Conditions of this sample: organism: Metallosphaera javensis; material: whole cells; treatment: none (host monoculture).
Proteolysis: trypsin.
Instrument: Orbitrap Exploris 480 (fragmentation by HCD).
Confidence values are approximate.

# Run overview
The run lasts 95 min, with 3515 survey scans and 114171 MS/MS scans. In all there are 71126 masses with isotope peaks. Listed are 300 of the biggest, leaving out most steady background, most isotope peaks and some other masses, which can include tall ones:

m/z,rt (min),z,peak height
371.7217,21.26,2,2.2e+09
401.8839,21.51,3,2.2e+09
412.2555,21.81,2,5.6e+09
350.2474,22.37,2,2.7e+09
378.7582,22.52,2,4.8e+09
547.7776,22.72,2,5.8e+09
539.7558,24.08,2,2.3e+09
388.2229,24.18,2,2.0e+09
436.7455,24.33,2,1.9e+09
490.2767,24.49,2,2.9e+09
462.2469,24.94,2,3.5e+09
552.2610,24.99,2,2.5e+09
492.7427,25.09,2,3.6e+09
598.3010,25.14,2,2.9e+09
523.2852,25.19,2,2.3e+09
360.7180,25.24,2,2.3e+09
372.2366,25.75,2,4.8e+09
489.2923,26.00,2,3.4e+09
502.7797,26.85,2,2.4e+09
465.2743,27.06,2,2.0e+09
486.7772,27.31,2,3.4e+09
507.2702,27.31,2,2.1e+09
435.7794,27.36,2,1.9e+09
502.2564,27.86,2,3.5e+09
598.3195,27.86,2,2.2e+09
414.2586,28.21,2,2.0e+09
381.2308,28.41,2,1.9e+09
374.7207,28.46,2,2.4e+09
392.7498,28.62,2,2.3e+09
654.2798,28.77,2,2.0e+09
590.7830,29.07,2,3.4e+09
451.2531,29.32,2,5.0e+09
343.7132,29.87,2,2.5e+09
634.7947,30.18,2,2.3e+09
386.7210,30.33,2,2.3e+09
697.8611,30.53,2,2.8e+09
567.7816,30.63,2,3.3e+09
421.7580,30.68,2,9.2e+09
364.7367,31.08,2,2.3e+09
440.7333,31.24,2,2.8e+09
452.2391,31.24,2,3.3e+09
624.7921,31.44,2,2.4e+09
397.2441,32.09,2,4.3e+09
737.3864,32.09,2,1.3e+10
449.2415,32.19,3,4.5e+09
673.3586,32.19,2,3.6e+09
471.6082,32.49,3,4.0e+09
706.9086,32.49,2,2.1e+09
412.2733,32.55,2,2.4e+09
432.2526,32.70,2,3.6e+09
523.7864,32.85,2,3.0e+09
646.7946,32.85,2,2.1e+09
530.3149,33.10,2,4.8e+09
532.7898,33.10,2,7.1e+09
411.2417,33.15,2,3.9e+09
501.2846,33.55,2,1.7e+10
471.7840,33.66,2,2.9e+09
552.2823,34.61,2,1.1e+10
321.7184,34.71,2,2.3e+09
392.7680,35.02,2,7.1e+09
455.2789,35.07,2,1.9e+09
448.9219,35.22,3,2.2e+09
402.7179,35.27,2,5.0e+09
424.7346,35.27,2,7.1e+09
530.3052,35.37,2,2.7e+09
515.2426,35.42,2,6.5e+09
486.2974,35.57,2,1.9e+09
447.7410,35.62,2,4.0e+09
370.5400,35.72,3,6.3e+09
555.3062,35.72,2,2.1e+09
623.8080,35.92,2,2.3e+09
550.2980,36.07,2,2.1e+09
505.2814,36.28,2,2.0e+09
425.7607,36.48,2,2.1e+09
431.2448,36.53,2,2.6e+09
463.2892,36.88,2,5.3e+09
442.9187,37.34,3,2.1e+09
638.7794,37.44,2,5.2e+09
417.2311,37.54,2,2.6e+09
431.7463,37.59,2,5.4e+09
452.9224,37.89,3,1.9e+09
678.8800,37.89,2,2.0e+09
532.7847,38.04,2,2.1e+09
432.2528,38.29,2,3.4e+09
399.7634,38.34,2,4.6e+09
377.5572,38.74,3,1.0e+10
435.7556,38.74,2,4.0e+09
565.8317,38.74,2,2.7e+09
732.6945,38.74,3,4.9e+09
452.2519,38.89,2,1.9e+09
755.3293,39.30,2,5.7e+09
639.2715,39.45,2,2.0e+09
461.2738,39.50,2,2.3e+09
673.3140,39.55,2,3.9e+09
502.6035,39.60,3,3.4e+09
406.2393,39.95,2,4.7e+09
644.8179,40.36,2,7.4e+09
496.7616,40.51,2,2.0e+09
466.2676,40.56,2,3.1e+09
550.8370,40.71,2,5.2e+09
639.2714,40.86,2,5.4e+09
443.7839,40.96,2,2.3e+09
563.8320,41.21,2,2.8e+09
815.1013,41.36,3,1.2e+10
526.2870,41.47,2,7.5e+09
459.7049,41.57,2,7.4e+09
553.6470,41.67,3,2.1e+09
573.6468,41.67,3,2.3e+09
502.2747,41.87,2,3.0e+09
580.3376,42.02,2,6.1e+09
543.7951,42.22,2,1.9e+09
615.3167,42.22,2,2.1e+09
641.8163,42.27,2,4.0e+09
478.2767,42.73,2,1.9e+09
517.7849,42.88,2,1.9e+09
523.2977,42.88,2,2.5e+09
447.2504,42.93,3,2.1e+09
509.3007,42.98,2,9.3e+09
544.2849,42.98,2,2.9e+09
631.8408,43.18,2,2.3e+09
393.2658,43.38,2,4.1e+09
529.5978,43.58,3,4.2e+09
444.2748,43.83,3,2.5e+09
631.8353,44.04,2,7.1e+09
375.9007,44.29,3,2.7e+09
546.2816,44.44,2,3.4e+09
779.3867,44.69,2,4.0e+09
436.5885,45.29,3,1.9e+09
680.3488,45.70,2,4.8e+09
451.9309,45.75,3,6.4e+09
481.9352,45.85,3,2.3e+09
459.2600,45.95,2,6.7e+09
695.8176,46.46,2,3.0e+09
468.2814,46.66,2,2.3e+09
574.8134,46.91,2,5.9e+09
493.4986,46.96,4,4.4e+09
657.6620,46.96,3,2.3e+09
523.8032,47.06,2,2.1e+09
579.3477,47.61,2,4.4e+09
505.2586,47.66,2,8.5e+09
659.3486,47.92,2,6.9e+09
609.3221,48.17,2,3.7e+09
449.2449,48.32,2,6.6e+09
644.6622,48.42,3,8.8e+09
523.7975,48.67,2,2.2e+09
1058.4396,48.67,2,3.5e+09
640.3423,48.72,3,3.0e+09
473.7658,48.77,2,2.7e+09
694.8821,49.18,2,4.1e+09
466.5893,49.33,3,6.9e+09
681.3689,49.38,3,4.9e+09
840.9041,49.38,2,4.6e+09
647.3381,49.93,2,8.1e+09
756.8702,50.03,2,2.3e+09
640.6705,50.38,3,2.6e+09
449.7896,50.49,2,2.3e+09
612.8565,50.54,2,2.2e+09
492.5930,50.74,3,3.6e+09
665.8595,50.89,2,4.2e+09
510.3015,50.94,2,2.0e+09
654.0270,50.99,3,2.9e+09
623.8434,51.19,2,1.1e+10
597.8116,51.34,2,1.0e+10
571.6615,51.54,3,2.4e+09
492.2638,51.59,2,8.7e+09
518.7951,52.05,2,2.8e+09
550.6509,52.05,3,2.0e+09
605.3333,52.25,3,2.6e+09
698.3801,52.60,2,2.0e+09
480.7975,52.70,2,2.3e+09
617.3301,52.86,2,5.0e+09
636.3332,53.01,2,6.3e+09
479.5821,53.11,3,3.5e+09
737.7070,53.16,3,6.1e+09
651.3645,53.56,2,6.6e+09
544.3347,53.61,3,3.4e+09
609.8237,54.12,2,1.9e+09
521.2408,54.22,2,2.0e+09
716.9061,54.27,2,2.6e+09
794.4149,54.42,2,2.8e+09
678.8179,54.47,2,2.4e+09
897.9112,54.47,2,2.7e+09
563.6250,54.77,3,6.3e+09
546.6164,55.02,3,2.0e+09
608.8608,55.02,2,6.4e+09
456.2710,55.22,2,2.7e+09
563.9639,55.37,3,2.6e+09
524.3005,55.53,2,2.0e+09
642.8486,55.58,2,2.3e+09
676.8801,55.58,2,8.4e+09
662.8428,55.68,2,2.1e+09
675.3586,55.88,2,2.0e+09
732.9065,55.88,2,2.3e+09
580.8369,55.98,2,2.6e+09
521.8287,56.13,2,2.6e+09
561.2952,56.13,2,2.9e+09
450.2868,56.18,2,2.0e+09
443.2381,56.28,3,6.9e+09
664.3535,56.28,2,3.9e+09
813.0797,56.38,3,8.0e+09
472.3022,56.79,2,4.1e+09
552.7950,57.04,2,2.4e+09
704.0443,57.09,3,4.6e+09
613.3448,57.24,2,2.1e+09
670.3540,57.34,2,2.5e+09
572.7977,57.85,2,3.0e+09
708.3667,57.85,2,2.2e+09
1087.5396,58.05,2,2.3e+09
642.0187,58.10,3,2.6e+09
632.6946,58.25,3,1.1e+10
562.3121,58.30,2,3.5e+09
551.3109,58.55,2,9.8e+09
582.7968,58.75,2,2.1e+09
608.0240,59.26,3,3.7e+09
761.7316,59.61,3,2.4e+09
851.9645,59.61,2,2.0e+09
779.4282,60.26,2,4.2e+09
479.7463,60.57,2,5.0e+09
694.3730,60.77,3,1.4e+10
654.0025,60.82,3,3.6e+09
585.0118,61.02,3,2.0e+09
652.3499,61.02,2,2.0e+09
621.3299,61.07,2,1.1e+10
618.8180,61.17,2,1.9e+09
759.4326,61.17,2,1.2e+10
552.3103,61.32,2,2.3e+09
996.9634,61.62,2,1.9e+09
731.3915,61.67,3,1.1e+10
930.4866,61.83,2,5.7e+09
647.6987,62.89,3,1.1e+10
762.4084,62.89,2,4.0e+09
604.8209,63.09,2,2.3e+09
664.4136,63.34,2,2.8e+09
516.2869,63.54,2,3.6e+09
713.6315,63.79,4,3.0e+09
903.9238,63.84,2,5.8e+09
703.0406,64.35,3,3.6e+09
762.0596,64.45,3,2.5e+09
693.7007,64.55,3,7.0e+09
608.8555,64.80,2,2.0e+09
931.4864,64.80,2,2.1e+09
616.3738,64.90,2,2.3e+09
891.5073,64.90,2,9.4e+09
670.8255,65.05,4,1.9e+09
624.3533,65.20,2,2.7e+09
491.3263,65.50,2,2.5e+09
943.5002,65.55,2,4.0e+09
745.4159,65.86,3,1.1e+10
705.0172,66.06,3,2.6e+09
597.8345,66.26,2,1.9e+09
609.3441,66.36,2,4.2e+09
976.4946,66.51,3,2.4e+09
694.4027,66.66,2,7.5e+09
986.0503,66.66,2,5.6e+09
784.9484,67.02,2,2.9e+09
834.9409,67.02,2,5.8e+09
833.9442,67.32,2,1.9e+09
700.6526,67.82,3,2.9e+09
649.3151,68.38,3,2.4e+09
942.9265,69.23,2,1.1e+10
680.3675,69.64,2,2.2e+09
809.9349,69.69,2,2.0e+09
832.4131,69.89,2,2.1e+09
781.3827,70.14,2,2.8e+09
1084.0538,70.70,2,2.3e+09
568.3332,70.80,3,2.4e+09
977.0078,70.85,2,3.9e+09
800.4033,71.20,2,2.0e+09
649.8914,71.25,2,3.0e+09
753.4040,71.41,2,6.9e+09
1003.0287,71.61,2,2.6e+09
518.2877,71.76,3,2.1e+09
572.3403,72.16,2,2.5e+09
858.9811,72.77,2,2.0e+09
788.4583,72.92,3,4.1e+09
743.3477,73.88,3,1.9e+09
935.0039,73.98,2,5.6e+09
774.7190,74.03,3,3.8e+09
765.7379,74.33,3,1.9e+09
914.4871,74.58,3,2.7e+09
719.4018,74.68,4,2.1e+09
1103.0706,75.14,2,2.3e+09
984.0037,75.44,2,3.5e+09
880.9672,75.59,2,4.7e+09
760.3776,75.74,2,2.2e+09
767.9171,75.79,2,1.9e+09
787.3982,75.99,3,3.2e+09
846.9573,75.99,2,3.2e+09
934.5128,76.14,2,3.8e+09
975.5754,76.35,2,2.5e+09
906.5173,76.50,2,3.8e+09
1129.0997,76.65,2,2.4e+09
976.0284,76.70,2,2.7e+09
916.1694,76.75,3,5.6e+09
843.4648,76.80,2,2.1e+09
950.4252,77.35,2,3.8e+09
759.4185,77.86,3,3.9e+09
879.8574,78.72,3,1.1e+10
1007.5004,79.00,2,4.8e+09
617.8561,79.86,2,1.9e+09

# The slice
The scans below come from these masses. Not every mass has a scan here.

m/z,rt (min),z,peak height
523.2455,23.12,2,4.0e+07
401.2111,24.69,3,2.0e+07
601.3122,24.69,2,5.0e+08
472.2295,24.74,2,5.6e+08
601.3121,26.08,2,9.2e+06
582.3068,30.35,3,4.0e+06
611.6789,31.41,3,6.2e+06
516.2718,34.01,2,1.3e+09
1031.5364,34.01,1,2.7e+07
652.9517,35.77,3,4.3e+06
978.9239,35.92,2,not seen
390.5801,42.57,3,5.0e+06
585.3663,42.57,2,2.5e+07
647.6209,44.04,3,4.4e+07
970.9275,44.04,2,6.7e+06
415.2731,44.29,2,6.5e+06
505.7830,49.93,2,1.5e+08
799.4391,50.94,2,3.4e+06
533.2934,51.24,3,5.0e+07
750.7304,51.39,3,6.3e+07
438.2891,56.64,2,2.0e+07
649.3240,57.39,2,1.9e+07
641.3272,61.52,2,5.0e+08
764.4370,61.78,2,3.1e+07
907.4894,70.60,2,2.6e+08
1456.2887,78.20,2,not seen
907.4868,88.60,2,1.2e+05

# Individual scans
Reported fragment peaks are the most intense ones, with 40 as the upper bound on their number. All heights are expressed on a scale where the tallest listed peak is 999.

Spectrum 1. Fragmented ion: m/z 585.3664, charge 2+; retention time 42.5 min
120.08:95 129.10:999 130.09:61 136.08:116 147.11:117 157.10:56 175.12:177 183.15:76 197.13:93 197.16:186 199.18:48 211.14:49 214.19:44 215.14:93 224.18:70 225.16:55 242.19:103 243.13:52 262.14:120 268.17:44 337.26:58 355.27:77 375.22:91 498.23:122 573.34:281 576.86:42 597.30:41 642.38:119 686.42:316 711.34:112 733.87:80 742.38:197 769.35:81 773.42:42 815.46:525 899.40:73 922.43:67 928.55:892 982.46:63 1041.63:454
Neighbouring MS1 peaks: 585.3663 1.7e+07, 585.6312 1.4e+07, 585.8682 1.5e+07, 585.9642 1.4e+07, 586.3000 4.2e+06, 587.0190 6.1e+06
Peptide: KLIELGLVER (0.99)
Assigned peaks:
mz,ion
175.12,y1
214.19,a2
215.14,int IE-CO
224.18,b2-H2O
225.16,b2-NH3
242.19,b2
243.13,int IE
337.26,b3-H2O
355.27,b3
573.34,y5
576.86,precursor-NH3++
686.42,y6
815.46,y7
928.55,y8
1041.63,y9

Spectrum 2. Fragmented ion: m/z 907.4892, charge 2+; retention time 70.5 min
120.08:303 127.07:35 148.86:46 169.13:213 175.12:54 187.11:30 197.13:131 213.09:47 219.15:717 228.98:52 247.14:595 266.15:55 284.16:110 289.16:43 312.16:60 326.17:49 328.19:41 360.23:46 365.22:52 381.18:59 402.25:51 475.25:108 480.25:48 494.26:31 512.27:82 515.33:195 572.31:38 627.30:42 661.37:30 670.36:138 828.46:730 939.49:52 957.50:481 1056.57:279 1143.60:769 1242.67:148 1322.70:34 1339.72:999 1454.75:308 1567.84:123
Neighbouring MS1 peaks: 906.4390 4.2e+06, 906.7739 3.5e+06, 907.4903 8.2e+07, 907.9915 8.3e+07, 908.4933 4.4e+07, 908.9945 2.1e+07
Peptide: FVIDPVSVEPTDIINR (0.99)
Assigned peaks:
mz,ion
120.08,Imm-F
169.13,int PV-CO
175.12,y1
187.11,int VS
197.13,int PV
213.09,int DP
219.15,a2
247.14,b2
266.15,int PVS-H2O
284.16,int PVS
289.16,y2
312.16,int DPV
326.17,int IDP
328.19,int VID
360.23,b3
402.25,y3
475.25,b4
512.27,int PVSVE
515.33,y4
572.31,b5
670.36,y12++
828.46,y7
939.49,y8-H2O
957.50,y8
1056.57,y9
1143.60,y10
1242.67,y11
1322.70,y12-NH3
1339.72,y12
1454.75,y13
1567.84,y14

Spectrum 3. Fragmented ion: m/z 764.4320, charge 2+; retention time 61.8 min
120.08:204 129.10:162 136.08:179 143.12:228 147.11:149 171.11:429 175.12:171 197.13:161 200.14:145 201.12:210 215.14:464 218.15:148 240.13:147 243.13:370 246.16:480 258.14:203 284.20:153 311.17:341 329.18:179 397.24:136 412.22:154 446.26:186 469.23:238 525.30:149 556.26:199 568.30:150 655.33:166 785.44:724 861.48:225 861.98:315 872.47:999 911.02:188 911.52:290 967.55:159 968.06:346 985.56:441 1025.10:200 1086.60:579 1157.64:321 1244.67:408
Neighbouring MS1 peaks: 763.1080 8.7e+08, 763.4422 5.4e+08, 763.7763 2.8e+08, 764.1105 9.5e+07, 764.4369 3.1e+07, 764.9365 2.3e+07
Peptide: not identified

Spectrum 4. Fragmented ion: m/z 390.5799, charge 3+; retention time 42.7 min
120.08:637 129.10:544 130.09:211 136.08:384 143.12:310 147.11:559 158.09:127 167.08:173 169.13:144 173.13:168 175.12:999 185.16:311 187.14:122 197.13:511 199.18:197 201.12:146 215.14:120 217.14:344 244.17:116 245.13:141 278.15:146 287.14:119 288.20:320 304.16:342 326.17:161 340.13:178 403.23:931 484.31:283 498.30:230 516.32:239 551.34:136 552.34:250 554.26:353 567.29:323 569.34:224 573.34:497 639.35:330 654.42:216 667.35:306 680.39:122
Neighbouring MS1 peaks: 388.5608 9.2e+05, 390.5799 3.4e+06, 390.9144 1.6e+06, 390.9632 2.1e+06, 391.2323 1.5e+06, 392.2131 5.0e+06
Peptide: KLIELGLVER (0.99)
Assigned peaks:
mz,ion
158.09,y1-NH3
169.13,b3-H2O++
175.12,y1
287.14,y2-NH3
304.16,y2
403.23,y3
484.31,b4
498.30,y4-H2O
516.32,y4
573.34,y5
654.42,b6

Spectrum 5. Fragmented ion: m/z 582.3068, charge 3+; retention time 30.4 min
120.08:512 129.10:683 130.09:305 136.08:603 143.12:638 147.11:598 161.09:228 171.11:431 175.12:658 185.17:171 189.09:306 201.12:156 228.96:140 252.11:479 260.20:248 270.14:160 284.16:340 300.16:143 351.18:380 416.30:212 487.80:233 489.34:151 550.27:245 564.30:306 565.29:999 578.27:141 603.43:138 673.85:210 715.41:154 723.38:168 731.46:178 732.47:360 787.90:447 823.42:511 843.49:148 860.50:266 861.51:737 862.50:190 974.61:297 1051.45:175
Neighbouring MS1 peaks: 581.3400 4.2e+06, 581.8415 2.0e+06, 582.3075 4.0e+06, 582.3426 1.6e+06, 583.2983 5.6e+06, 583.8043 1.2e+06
Peptide: unidentified

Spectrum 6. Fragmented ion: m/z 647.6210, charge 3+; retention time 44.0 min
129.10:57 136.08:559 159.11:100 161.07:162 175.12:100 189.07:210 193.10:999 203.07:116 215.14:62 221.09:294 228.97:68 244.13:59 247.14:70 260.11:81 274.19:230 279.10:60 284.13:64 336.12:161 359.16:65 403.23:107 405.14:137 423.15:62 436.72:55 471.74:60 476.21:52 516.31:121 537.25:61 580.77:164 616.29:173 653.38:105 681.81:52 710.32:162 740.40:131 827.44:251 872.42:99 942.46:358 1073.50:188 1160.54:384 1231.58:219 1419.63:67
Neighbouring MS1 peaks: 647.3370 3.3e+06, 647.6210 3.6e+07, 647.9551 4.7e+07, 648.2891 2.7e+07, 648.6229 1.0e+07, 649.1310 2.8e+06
Peptide: GYDSVGMASMDSSHLEVR (0.99)
Assigned peaks:
mz,ion
136.08,Imm-Y
161.07,int GM-CO
175.12,y1
189.07,int GM
193.10,a2
203.07,int DS
221.09,b2
244.13,int SVG
260.11,int GMA
274.19,y2
279.10,int YD
336.12,b3
359.16,int DSVG
403.23,y3
405.14,b4-H2O
423.15,b4
471.74,y8++
516.31,y4
537.25,y9++
580.77,y10++
616.29,y11++
653.38,y5
681.81,y12++
710.32,y13++
740.40,y6
827.44,y7
942.46,y8
1073.50,y9
1160.54,y10
1231.58,y11
1419.63,y13

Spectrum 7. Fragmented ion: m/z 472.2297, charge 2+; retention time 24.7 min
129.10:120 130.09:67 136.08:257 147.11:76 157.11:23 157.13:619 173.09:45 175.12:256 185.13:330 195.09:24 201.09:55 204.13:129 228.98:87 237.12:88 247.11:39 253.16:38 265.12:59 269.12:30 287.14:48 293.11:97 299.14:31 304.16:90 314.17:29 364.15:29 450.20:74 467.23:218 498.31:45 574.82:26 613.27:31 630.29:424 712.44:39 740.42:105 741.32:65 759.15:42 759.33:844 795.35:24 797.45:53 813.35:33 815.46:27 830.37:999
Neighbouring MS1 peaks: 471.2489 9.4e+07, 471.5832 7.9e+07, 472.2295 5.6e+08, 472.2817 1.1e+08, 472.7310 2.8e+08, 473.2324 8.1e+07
Peptide: IAEYYER (0.50); else LAEYYER (0.50)
The I/L forms fit the peaks equally well.
Assigned peaks (first sequence):
mz,ion
136.08,Imm-Y
157.11,y1-H2O
157.13,a2
173.09,int AE-CO
175.12,y1
185.13,b2
201.09,int AE
265.12,int EY-CO
287.14,y2-NH3
293.11,int EY
304.16,y2
314.17,b3
364.15,int AEY
450.20,y3-NH3
467.23,y3
613.27,y4-NH3
630.29,y4
741.32,y5-H2O
759.33,y5
830.37,y6

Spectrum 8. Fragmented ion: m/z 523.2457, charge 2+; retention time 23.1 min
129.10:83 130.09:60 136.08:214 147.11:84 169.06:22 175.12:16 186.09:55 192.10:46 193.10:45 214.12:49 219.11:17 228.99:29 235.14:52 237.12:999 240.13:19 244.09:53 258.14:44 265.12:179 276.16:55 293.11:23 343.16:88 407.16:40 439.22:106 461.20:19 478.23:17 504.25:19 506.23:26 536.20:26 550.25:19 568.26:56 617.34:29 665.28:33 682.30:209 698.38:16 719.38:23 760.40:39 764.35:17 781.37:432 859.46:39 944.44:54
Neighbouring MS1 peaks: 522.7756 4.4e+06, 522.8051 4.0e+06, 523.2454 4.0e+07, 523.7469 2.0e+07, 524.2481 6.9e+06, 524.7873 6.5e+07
Peptide: TYVNEYEK (0.99)
Assigned peaks:
mz,ion
129.10,y1-H2O
130.09,y1-NH3
136.08,Imm-Y
147.11,y1
214.12,int VN
237.12,a2
244.09,int NE
258.14,y2-H2O
265.12,b2
276.16,y2
293.11,int EY
343.16,int VNE
407.16,int NEY
439.22,y3
461.20,b4-NH3
478.23,b4
506.23,int YVNE
536.20,int NEYE
550.25,y4-H2O
568.26,y4
665.28,y5-NH3
682.30,y5
764.35,y6-NH3
781.37,y6
944.44,y7

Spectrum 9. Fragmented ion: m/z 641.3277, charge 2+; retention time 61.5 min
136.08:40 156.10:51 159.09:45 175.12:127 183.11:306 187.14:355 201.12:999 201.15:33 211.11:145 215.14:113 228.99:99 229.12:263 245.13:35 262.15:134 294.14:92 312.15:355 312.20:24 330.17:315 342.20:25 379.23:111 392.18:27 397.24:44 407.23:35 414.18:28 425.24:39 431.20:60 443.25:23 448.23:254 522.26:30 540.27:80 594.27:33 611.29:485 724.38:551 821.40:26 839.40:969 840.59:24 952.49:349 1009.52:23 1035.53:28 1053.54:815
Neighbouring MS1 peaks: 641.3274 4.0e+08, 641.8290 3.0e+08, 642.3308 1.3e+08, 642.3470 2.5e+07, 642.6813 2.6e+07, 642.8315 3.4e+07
Peptide: EVTLDLYWSR (0.99)
Assigned peaks:
mz,ion
136.08,Imm-Y
159.09,Imm-W
175.12,y1
187.14,int TL-CO
201.12,a2
211.11,b2-H2O
215.14,int TL
229.12,b2
245.13,y2-NH3
262.15,y2
312.15,b3-H2O
330.17,b3
342.20,int LDL
392.18,int DLY
425.24,b4-H2O
431.20,y3-NH3
443.25,b4
448.23,y3
540.27,b5-H2O
594.27,y4-NH3
611.29,y4
724.38,y5
821.40,y6-H2O
839.40,y6
952.49,y7
1035.53,y8-H2O
1053.54,y8

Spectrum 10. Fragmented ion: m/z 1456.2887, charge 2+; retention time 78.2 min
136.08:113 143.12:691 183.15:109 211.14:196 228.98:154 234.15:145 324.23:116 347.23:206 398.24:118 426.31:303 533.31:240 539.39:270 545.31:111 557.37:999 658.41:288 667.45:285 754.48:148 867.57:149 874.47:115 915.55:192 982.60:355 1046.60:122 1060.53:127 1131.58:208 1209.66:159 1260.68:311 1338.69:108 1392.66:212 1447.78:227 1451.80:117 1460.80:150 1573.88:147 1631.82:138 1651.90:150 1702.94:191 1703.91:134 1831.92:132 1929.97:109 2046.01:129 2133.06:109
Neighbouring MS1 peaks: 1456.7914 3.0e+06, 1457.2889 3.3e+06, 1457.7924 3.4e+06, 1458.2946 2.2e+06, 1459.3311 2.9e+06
Peptide: AIK(+14.02)VLQSIDYDSLLEYMGSLTPLLSK (0.85)
Assigned peaks:
mz,ion
136.08,Imm-Y
183.15,int PL-CO
211.14,int PL
234.15,y2
324.23,int PLL
347.23,y3
426.31,b4
539.39,b5
557.37,y5
658.41,y6
667.45,b6
754.48,b7
867.57,b8
915.55,y9
982.60,b9
1046.60,y10
1209.66,y11
1260.68,b11
1338.69,y12
1447.78,precursor-NH3++
1451.80,y13
1460.80,b13
1573.88,b14
1651.90,y15
1702.94,b15
1929.97,y17

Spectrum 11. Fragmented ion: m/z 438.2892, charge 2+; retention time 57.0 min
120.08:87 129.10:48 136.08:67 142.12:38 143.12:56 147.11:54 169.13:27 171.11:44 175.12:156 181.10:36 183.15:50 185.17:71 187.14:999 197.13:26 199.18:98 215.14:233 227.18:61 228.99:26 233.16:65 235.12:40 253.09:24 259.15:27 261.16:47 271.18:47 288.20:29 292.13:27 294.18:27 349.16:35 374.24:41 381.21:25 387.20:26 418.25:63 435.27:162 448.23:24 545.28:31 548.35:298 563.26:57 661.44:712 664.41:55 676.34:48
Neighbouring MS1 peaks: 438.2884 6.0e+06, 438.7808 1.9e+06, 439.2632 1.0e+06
Peptide: TIIIFIR (0.99)
Assigned peaks:
mz,ion
120.08,Imm-F
175.12,y1
187.14,a2
197.13,b2-H2O
199.18,int II-CO
215.14,b2
227.18,int II
233.16,int IF-CO
261.16,int IF
271.18,y2-NH3
288.20,y2
374.24,int IIF
418.25,y3-NH3
435.27,y3
548.35,y4
661.44,y5

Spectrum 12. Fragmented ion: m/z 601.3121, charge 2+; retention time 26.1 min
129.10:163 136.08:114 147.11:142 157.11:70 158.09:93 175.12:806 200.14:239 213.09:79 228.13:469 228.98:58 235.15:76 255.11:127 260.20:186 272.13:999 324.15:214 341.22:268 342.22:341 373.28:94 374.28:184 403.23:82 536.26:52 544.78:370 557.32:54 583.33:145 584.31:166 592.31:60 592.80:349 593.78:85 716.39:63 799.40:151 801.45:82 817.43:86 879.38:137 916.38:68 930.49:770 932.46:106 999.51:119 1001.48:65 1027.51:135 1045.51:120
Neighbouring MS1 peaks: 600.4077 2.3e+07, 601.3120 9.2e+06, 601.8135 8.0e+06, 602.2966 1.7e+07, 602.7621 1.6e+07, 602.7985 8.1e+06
Peptide: RDEVIGEVER (0.99)
Assigned peaks:
mz,ion
157.11,y1-H2O
158.09,y1-NH3
175.12,y1
255.11,b2-NH3
272.13,b2
403.23,y3
592.31,precursor-H2O++
592.80,precursor-NH3++
799.40,b7
801.45,y7
930.49,y8
999.51,a9
1027.51,b9
1045.51,y9

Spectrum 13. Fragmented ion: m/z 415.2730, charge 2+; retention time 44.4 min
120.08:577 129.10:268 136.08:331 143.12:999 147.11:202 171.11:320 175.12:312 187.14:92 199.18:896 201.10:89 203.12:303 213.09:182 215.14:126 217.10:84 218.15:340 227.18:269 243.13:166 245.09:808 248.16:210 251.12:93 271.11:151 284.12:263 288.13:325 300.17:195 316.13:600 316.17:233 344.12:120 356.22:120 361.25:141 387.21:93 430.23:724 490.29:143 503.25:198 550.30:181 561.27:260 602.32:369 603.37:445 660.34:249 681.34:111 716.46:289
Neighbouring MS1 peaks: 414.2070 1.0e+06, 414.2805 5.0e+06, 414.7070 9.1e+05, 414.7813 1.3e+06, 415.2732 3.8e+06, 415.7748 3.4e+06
Peptide: LIEIITK (0.98)
Assigned peaks:
mz,ion
129.10,y1-H2O
147.11,y1
199.18,a2
227.18,b2
248.16,y2
356.22,b3
361.25,y3
603.37,y5
716.46,y6

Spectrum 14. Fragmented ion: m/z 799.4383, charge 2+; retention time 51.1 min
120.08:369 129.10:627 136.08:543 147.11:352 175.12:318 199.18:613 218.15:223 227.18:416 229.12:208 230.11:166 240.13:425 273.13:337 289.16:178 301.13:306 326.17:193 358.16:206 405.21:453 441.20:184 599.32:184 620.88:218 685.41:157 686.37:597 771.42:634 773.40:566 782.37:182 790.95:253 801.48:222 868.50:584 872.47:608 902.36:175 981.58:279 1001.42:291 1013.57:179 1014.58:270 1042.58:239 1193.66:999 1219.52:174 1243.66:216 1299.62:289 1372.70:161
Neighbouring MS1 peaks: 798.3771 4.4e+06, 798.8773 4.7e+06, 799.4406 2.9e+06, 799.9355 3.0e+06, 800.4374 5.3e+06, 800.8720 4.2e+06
Peptide: EKFPDLPVNALAQR (0.90)
Assigned peaks:
mz,ion
120.08,Imm-F
175.12,y1
240.13,b2-H2O
326.17,int PDL
405.21,b3
868.50,y8
981.58,y9
1193.66,y11
Probably mixed in: LLESNGIVSPEVDVK/2 at m/z 799.94, with y1 147.11, b2 227.18, y6 686.37, y7 773.40, y8 872.47, y10 1042.58, y12 1243.66, y13 1372.70

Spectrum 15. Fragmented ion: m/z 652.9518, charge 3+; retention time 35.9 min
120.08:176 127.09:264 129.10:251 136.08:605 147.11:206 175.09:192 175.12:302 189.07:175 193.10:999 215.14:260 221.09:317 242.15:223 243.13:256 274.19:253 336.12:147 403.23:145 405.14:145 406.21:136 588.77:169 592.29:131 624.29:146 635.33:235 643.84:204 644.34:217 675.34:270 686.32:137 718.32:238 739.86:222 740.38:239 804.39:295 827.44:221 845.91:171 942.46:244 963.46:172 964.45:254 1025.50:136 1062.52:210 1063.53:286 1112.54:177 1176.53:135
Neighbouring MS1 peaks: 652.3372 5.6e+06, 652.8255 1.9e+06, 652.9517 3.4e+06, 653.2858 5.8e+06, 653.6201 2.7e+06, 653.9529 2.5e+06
Compared with scan 6, this peptide measures about 15.99 Da heavier. Recurring here: scan 6's b2, b3, y1, y2, y3, y7 and y8. Moved by the same mass, divided by the ion's charge: that scan's y10 to 1176.53, y10++ to 588.77, y11++ to 624.29, y13++ to 718.32.
Peptide: GYDSVGMASM(+15.99)DSSHLEVR (0.99)
Assigned peaks:
mz,ion
136.08,Imm-Y
175.12,y1
189.07,int GM
193.10,a2
215.14,int LE-CO
221.09,b2
243.13,int LE
274.19,y2
336.12,b3
403.23,y3
405.14,b4-H2O
588.77,y10++
624.29,y11++
686.32,y13-CH4SO++
718.32,y13++
827.44,y7
942.46,y8
1025.50,y9-CH4SO
1112.54,y10-CH4SO
1176.53,y10

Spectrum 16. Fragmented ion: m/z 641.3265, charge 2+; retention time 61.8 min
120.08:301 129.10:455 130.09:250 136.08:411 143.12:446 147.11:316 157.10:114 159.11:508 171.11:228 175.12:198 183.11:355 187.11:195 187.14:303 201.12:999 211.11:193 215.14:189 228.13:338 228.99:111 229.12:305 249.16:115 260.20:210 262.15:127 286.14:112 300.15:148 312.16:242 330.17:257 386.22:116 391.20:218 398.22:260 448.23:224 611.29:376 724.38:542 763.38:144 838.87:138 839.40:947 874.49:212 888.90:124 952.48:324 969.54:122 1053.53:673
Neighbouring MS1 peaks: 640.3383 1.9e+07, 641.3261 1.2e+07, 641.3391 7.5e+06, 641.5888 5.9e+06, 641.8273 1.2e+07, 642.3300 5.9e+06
The same precursor as scan 9 and at about the same time. Recurring here: that scan's y1, y2, y3, y4, y5, y6, y7 and y8.
Peptide: EVTLDLYWSR (0.99)
Assigned peaks:
mz,ion
136.08,Imm-Y
175.12,y1
187.14,int TL-CO
201.12,a2
211.11,b2-H2O
215.14,int TL
229.12,b2
262.15,y2
312.16,b3-H2O
330.17,b3
448.23,y3
611.29,y4
724.38,y5
839.40,y6
952.48,y7
1053.53,y8

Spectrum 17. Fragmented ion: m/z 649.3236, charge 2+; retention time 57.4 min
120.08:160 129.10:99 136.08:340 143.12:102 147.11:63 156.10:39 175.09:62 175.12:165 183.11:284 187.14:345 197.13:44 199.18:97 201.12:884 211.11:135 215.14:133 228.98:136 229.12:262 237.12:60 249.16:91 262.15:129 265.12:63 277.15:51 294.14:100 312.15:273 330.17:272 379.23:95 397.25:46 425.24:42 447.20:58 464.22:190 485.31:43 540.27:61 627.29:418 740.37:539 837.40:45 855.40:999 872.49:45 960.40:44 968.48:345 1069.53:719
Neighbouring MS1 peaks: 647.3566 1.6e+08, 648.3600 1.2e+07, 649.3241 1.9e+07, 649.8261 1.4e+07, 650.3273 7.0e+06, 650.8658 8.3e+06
Compared with scan 9, the neutral mass is about 15.99 Da heavier. The peaks in common include scan 9's b2, b3, y1 and y2. Moved by the same mass: scan 9's y3 to 464.22, y4 to 627.29, y5 to 740.37, y6 to 855.40, y7 to 968.48.
Peptide: EVTLDLYW(+15.99)SR (0.90)
Assigned peaks:
mz,ion
136.08,Imm-Y
175.12,y1
187.14,int TL-CO
197.13,int TL-H2O
201.12,a2
211.11,b2-H2O
215.14,int TL
229.12,b2
249.16,int LY-CO
262.15,y2
277.15,int LY
312.15,b3-H2O
330.17,b3
425.24,b4-H2O
447.20,y3-NH3
464.22,y3
540.27,b5-H2O
627.29,y4
740.37,y5
837.40,y6-H2O
855.40,y6
968.48,y7
1069.53,y8

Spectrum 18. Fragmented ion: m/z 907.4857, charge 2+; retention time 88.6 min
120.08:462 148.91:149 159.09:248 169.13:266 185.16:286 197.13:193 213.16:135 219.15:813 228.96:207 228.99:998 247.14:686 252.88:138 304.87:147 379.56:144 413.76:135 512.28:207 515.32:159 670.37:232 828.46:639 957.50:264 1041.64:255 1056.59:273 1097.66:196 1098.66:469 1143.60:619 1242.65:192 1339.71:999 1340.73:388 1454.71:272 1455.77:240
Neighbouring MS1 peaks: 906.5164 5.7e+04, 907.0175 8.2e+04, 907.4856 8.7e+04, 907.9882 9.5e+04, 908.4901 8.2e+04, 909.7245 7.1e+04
Same precursor as scan 2, but 18 min later. The peaks in common include that scan's y4, y7, y8, y9, y10, y11, y12 and y12++.
Peptide: FVIDPVSVEPTDIINR (0.99)
Assigned peaks:
mz,ion
120.08,Imm-F
185.16,int VI-CO
213.16,int VI
219.15,a2
247.14,b2
515.32,y4
670.37,y12++
828.46,y7
957.50,y8
1056.59,y9
1143.60,y10
1242.65,y11
1339.71,y12

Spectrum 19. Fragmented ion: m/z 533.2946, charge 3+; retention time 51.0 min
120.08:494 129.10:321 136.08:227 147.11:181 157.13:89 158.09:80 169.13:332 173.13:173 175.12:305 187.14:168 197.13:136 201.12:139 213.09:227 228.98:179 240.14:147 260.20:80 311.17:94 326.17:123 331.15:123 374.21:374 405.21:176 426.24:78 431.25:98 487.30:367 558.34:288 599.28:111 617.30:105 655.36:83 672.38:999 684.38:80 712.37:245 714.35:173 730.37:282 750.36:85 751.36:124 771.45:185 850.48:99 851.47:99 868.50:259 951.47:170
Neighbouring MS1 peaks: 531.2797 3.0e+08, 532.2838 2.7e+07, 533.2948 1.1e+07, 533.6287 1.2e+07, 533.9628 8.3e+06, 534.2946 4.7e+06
Same neutral mass as scan 14, at another charge and at about the same time. Recurring here: that scan's b3, y1 and y8.
Peptide: EKFPDLPVNALAQR (0.99)
Assigned peaks:
mz,ion
120.08,Imm-F
158.09,y1-NH3
169.13,int PV-CO
175.12,y1
197.13,int PV
213.09,int PD
240.14,b2-H2O
311.17,int PVN
326.17,int PDL
374.21,y3
405.21,b3
426.24,y8-NH3++
487.30,y4
558.34,y5
599.28,b5-H2O
617.30,b5
655.36,y6-NH3
672.38,y6
712.37,b6-H2O
730.37,b6
771.45,y7
851.47,y8-NH3
868.50,y8

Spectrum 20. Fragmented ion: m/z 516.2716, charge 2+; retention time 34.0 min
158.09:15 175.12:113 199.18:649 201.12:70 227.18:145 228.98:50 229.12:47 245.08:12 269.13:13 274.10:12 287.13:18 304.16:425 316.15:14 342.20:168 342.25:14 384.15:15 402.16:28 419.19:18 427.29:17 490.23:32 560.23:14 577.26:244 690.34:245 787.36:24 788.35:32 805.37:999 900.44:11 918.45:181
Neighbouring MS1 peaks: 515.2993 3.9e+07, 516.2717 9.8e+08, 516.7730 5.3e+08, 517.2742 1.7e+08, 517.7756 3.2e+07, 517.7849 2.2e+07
Peptide: IIDISADER (0.99)
Assigned peaks:
mz,ion
158.09,y1-NH3
175.12,y1
199.18,a2
201.12,int IS
227.18,b2
229.12,int ID
245.08,int DE
274.10,int SAD
287.13,y2-NH3
304.16,y2
316.15,int DIS
342.20,b3
402.16,y3-NH3
419.19,y3
490.23,y4
560.23,y5-NH3
577.26,y5
690.34,y6
787.36,y7-H2O
805.37,y7
900.44,y8-H2O
918.45,y8

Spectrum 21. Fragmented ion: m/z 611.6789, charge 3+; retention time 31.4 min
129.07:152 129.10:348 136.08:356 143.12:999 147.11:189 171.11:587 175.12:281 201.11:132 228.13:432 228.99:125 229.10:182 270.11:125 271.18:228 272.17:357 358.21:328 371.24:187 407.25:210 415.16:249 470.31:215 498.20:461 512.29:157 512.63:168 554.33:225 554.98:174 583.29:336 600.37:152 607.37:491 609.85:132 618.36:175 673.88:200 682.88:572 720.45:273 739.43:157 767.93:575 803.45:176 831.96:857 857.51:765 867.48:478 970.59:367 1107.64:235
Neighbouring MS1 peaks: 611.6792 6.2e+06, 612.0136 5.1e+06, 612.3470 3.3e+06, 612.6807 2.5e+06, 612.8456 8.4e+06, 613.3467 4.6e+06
Peptide: no reliable match

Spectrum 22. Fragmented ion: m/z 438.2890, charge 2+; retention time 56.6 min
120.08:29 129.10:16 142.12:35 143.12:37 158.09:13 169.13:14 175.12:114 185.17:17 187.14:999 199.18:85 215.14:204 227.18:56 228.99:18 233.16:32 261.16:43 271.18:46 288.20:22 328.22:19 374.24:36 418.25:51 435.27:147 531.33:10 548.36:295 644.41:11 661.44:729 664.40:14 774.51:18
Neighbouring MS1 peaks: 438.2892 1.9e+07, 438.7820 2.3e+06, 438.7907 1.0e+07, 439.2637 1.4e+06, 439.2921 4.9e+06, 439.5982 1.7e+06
Same precursor as scan 11 and at about the same time. Shared peaks include scan 11's b2, y1, y2, y3, y4 and y5.
Peptide: TIIIFIR (0.99)
Assigned peaks:
mz,ion
120.08,Imm-F
158.09,y1-NH3
175.12,y1
187.14,a2
199.18,int II-CO
215.14,b2
227.18,int II
233.16,int IF-CO
261.16,int IF
271.18,y2-NH3
288.20,y2
328.22,b3
374.24,int IIF
418.25,y3-NH3
435.27,y3
531.33,y4-NH3
548.36,y4
644.41,y5-NH3
661.44,y5

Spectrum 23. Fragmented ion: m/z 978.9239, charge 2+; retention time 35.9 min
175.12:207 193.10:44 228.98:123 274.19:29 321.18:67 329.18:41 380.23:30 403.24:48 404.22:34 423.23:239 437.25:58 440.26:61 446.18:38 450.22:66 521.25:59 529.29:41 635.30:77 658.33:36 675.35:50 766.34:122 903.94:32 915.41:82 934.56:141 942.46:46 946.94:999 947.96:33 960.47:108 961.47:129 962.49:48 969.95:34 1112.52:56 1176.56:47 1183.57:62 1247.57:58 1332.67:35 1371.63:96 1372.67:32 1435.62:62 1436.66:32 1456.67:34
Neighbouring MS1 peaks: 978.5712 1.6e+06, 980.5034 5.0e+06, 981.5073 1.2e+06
The same neutral mass as scan 15, at another charge and at about the same time. Recurring here: scan 15's y1, y2, y3 and y8.
Peptide: GYDSVGMASM(+15.99)DSSHLEVR (0.90)
Assigned peaks:
mz,ion
175.12,y1
193.10,a2
274.19,y2
403.24,y3
942.46,y8
1183.57,y11-CH4SO
1247.57,y11
1371.63,y13-CH4SO
1435.62,y13

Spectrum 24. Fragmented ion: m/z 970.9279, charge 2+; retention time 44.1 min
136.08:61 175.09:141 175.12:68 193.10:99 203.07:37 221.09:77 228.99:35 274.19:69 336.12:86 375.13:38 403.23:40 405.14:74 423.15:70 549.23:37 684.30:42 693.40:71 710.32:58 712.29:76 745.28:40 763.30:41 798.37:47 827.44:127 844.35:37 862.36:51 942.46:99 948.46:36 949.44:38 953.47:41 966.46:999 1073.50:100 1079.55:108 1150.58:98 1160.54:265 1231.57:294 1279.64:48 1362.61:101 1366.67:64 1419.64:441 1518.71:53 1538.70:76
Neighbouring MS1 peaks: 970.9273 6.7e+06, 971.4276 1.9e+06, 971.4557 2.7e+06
Same neutral mass as scan 6, at another charge and at about the same time. Shared peaks include scan 6's y3, y7, y8, y9, y10, y11, y13 and y13++.
Peptide: GYDSVGMASMDSSHLEVR (0.99)
Assigned peaks:
mz,ion
136.08,Imm-Y
175.12,y1
193.10,a2
203.07,int DS
221.09,b2
274.19,y2
336.12,b3
403.23,y3
405.14,b4-H2O
423.15,b4
710.32,y13++
827.44,y7
942.46,y8
1073.50,y9
1160.54,y10
1231.57,y11
1362.61,y12
1419.64,y13
1518.71,y14

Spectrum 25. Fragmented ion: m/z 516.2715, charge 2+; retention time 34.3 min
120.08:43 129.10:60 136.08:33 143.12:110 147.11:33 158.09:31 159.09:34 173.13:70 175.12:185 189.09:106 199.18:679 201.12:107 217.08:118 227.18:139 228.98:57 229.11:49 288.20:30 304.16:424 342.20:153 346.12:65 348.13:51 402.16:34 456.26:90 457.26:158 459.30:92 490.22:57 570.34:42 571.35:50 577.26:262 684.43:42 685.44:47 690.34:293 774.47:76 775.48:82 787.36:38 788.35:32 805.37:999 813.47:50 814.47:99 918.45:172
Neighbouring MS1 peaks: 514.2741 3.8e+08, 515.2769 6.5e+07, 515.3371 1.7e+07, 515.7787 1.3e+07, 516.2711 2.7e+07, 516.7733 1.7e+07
The same precursor as scan 20 and at about the same time. Shared peaks include scan 20's b3, y1, y2, y4, y5, y6, y7 and y8.
Peptide: IIDISADER (0.99)
Assigned peaks:
mz,ion
158.09,y1-NH3
173.13,int IS-CO
175.12,y1
199.18,a2
201.12,int IS
227.18,b2
304.16,y2
342.20,b3
402.16,y3-NH3
490.22,y4
577.26,y5
690.34,y6
787.36,y7-H2O
805.37,y7
918.45,y8

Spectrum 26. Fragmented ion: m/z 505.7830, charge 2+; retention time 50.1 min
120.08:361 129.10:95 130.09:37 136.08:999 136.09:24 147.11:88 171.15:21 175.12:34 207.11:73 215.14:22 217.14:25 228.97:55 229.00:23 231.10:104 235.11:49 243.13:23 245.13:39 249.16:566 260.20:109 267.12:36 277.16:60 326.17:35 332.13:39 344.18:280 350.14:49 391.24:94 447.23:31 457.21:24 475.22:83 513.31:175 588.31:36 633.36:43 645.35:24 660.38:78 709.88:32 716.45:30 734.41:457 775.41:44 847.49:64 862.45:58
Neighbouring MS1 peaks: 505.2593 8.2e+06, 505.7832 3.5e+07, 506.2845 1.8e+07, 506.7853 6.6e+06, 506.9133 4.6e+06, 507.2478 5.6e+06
Peptide: YITELMLK (0.95)
Assigned peaks:
mz,ion
129.10,y1-H2O
130.09,y1-NH3
136.08,Imm-Y
147.11,y1
215.14,int IT
217.14,int LM-CO
231.10,int TE
243.13,int EL
245.13,int LM
249.16,a2
260.20,y2
277.16,b2
326.17,int ITE-H2O
344.18,int ITE
391.24,y3
475.22,int TELM
633.36,y5
734.41,y6
847.49,y7

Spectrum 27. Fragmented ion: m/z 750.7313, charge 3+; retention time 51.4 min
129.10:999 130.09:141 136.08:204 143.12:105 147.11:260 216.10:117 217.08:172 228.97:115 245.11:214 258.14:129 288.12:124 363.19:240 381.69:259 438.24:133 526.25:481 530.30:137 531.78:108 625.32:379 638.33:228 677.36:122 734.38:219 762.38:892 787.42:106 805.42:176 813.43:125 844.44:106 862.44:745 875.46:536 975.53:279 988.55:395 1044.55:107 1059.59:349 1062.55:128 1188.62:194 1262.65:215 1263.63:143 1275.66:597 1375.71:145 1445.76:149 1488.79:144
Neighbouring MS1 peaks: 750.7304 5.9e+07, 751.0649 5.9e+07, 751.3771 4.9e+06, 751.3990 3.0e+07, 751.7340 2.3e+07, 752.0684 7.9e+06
Peptide: none found

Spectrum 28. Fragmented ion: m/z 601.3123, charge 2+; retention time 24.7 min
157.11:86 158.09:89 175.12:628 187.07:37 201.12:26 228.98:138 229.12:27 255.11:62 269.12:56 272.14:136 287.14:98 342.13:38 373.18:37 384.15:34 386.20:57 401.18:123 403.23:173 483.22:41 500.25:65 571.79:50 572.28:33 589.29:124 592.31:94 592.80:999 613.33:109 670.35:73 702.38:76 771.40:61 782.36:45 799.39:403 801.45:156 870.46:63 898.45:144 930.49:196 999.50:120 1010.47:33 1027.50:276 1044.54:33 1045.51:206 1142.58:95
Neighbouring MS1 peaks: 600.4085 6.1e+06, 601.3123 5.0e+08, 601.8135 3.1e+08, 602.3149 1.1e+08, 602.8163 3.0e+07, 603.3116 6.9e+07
The same precursor as scan 12. Recurring here: scan 12's b2, b7, b9, y1, y3, y7, y8 and y9.
Peptide: RDEVIGEVER (0.99)
Assigned peaks:
mz,ion
157.11,y1-H2O
158.09,y1-NH3
175.12,y1
187.07,int GE
201.12,int EV-CO
229.12,int EV
255.11,b2-NH3
272.14,b2
287.14,y2-NH3
373.18,a3
384.15,b3-NH3
386.20,y3-NH3
401.18,b3
403.23,y3
483.22,b4-NH3
500.25,b4
589.29,y5
592.31,precursor-H2O++
592.80,precursor-NH3++
613.33,b5
670.35,b6
702.38,y6
771.40,a7
782.36,b7-NH3
799.39,b7
801.45,y7
870.46,a8
898.45,b8
930.49,y8
999.50,a9
1027.50,b9
1045.51,y9

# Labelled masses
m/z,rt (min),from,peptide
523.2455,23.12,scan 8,TYVNEYEK
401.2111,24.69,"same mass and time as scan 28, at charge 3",RDEVIGEVER
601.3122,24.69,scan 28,RDEVIGEVER
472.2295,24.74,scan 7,IAEYYER (I or L uncertain)
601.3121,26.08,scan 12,RDEVIGEVER
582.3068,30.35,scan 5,unlabelled
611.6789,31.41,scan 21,unlabelled
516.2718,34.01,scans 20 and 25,IIDISADER
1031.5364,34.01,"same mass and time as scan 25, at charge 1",IIDISADER
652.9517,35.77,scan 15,GYDSVGMASM(+15.99)DSSHLEVR
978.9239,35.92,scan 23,GYDSVGMASM(+15.99)DSSHLEVR
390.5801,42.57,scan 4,KLIELGLVER
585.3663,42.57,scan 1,KLIELGLVER
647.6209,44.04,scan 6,GYDSVGMASMDSSHLEVR
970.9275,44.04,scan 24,GYDSVGMASMDSSHLEVR
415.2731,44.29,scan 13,LIEIITK
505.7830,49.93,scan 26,YITELMLK
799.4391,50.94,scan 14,EKFPDLPVNALAQR
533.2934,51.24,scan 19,EKFPDLPVNALAQR
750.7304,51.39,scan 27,unlabelled
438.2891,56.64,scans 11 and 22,TIIIFIR
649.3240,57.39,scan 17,EVTLDLYW(+15.99)SR
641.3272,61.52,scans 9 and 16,EVTLDLYWSR
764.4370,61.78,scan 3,unlabelled
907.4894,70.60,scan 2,FVIDPVSVEPTDIINR
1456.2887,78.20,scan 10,AIK(+14.02)VLQSIDYDSLLEYMGSLTPLLSK
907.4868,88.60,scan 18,FVIDPVSVEPTDIINR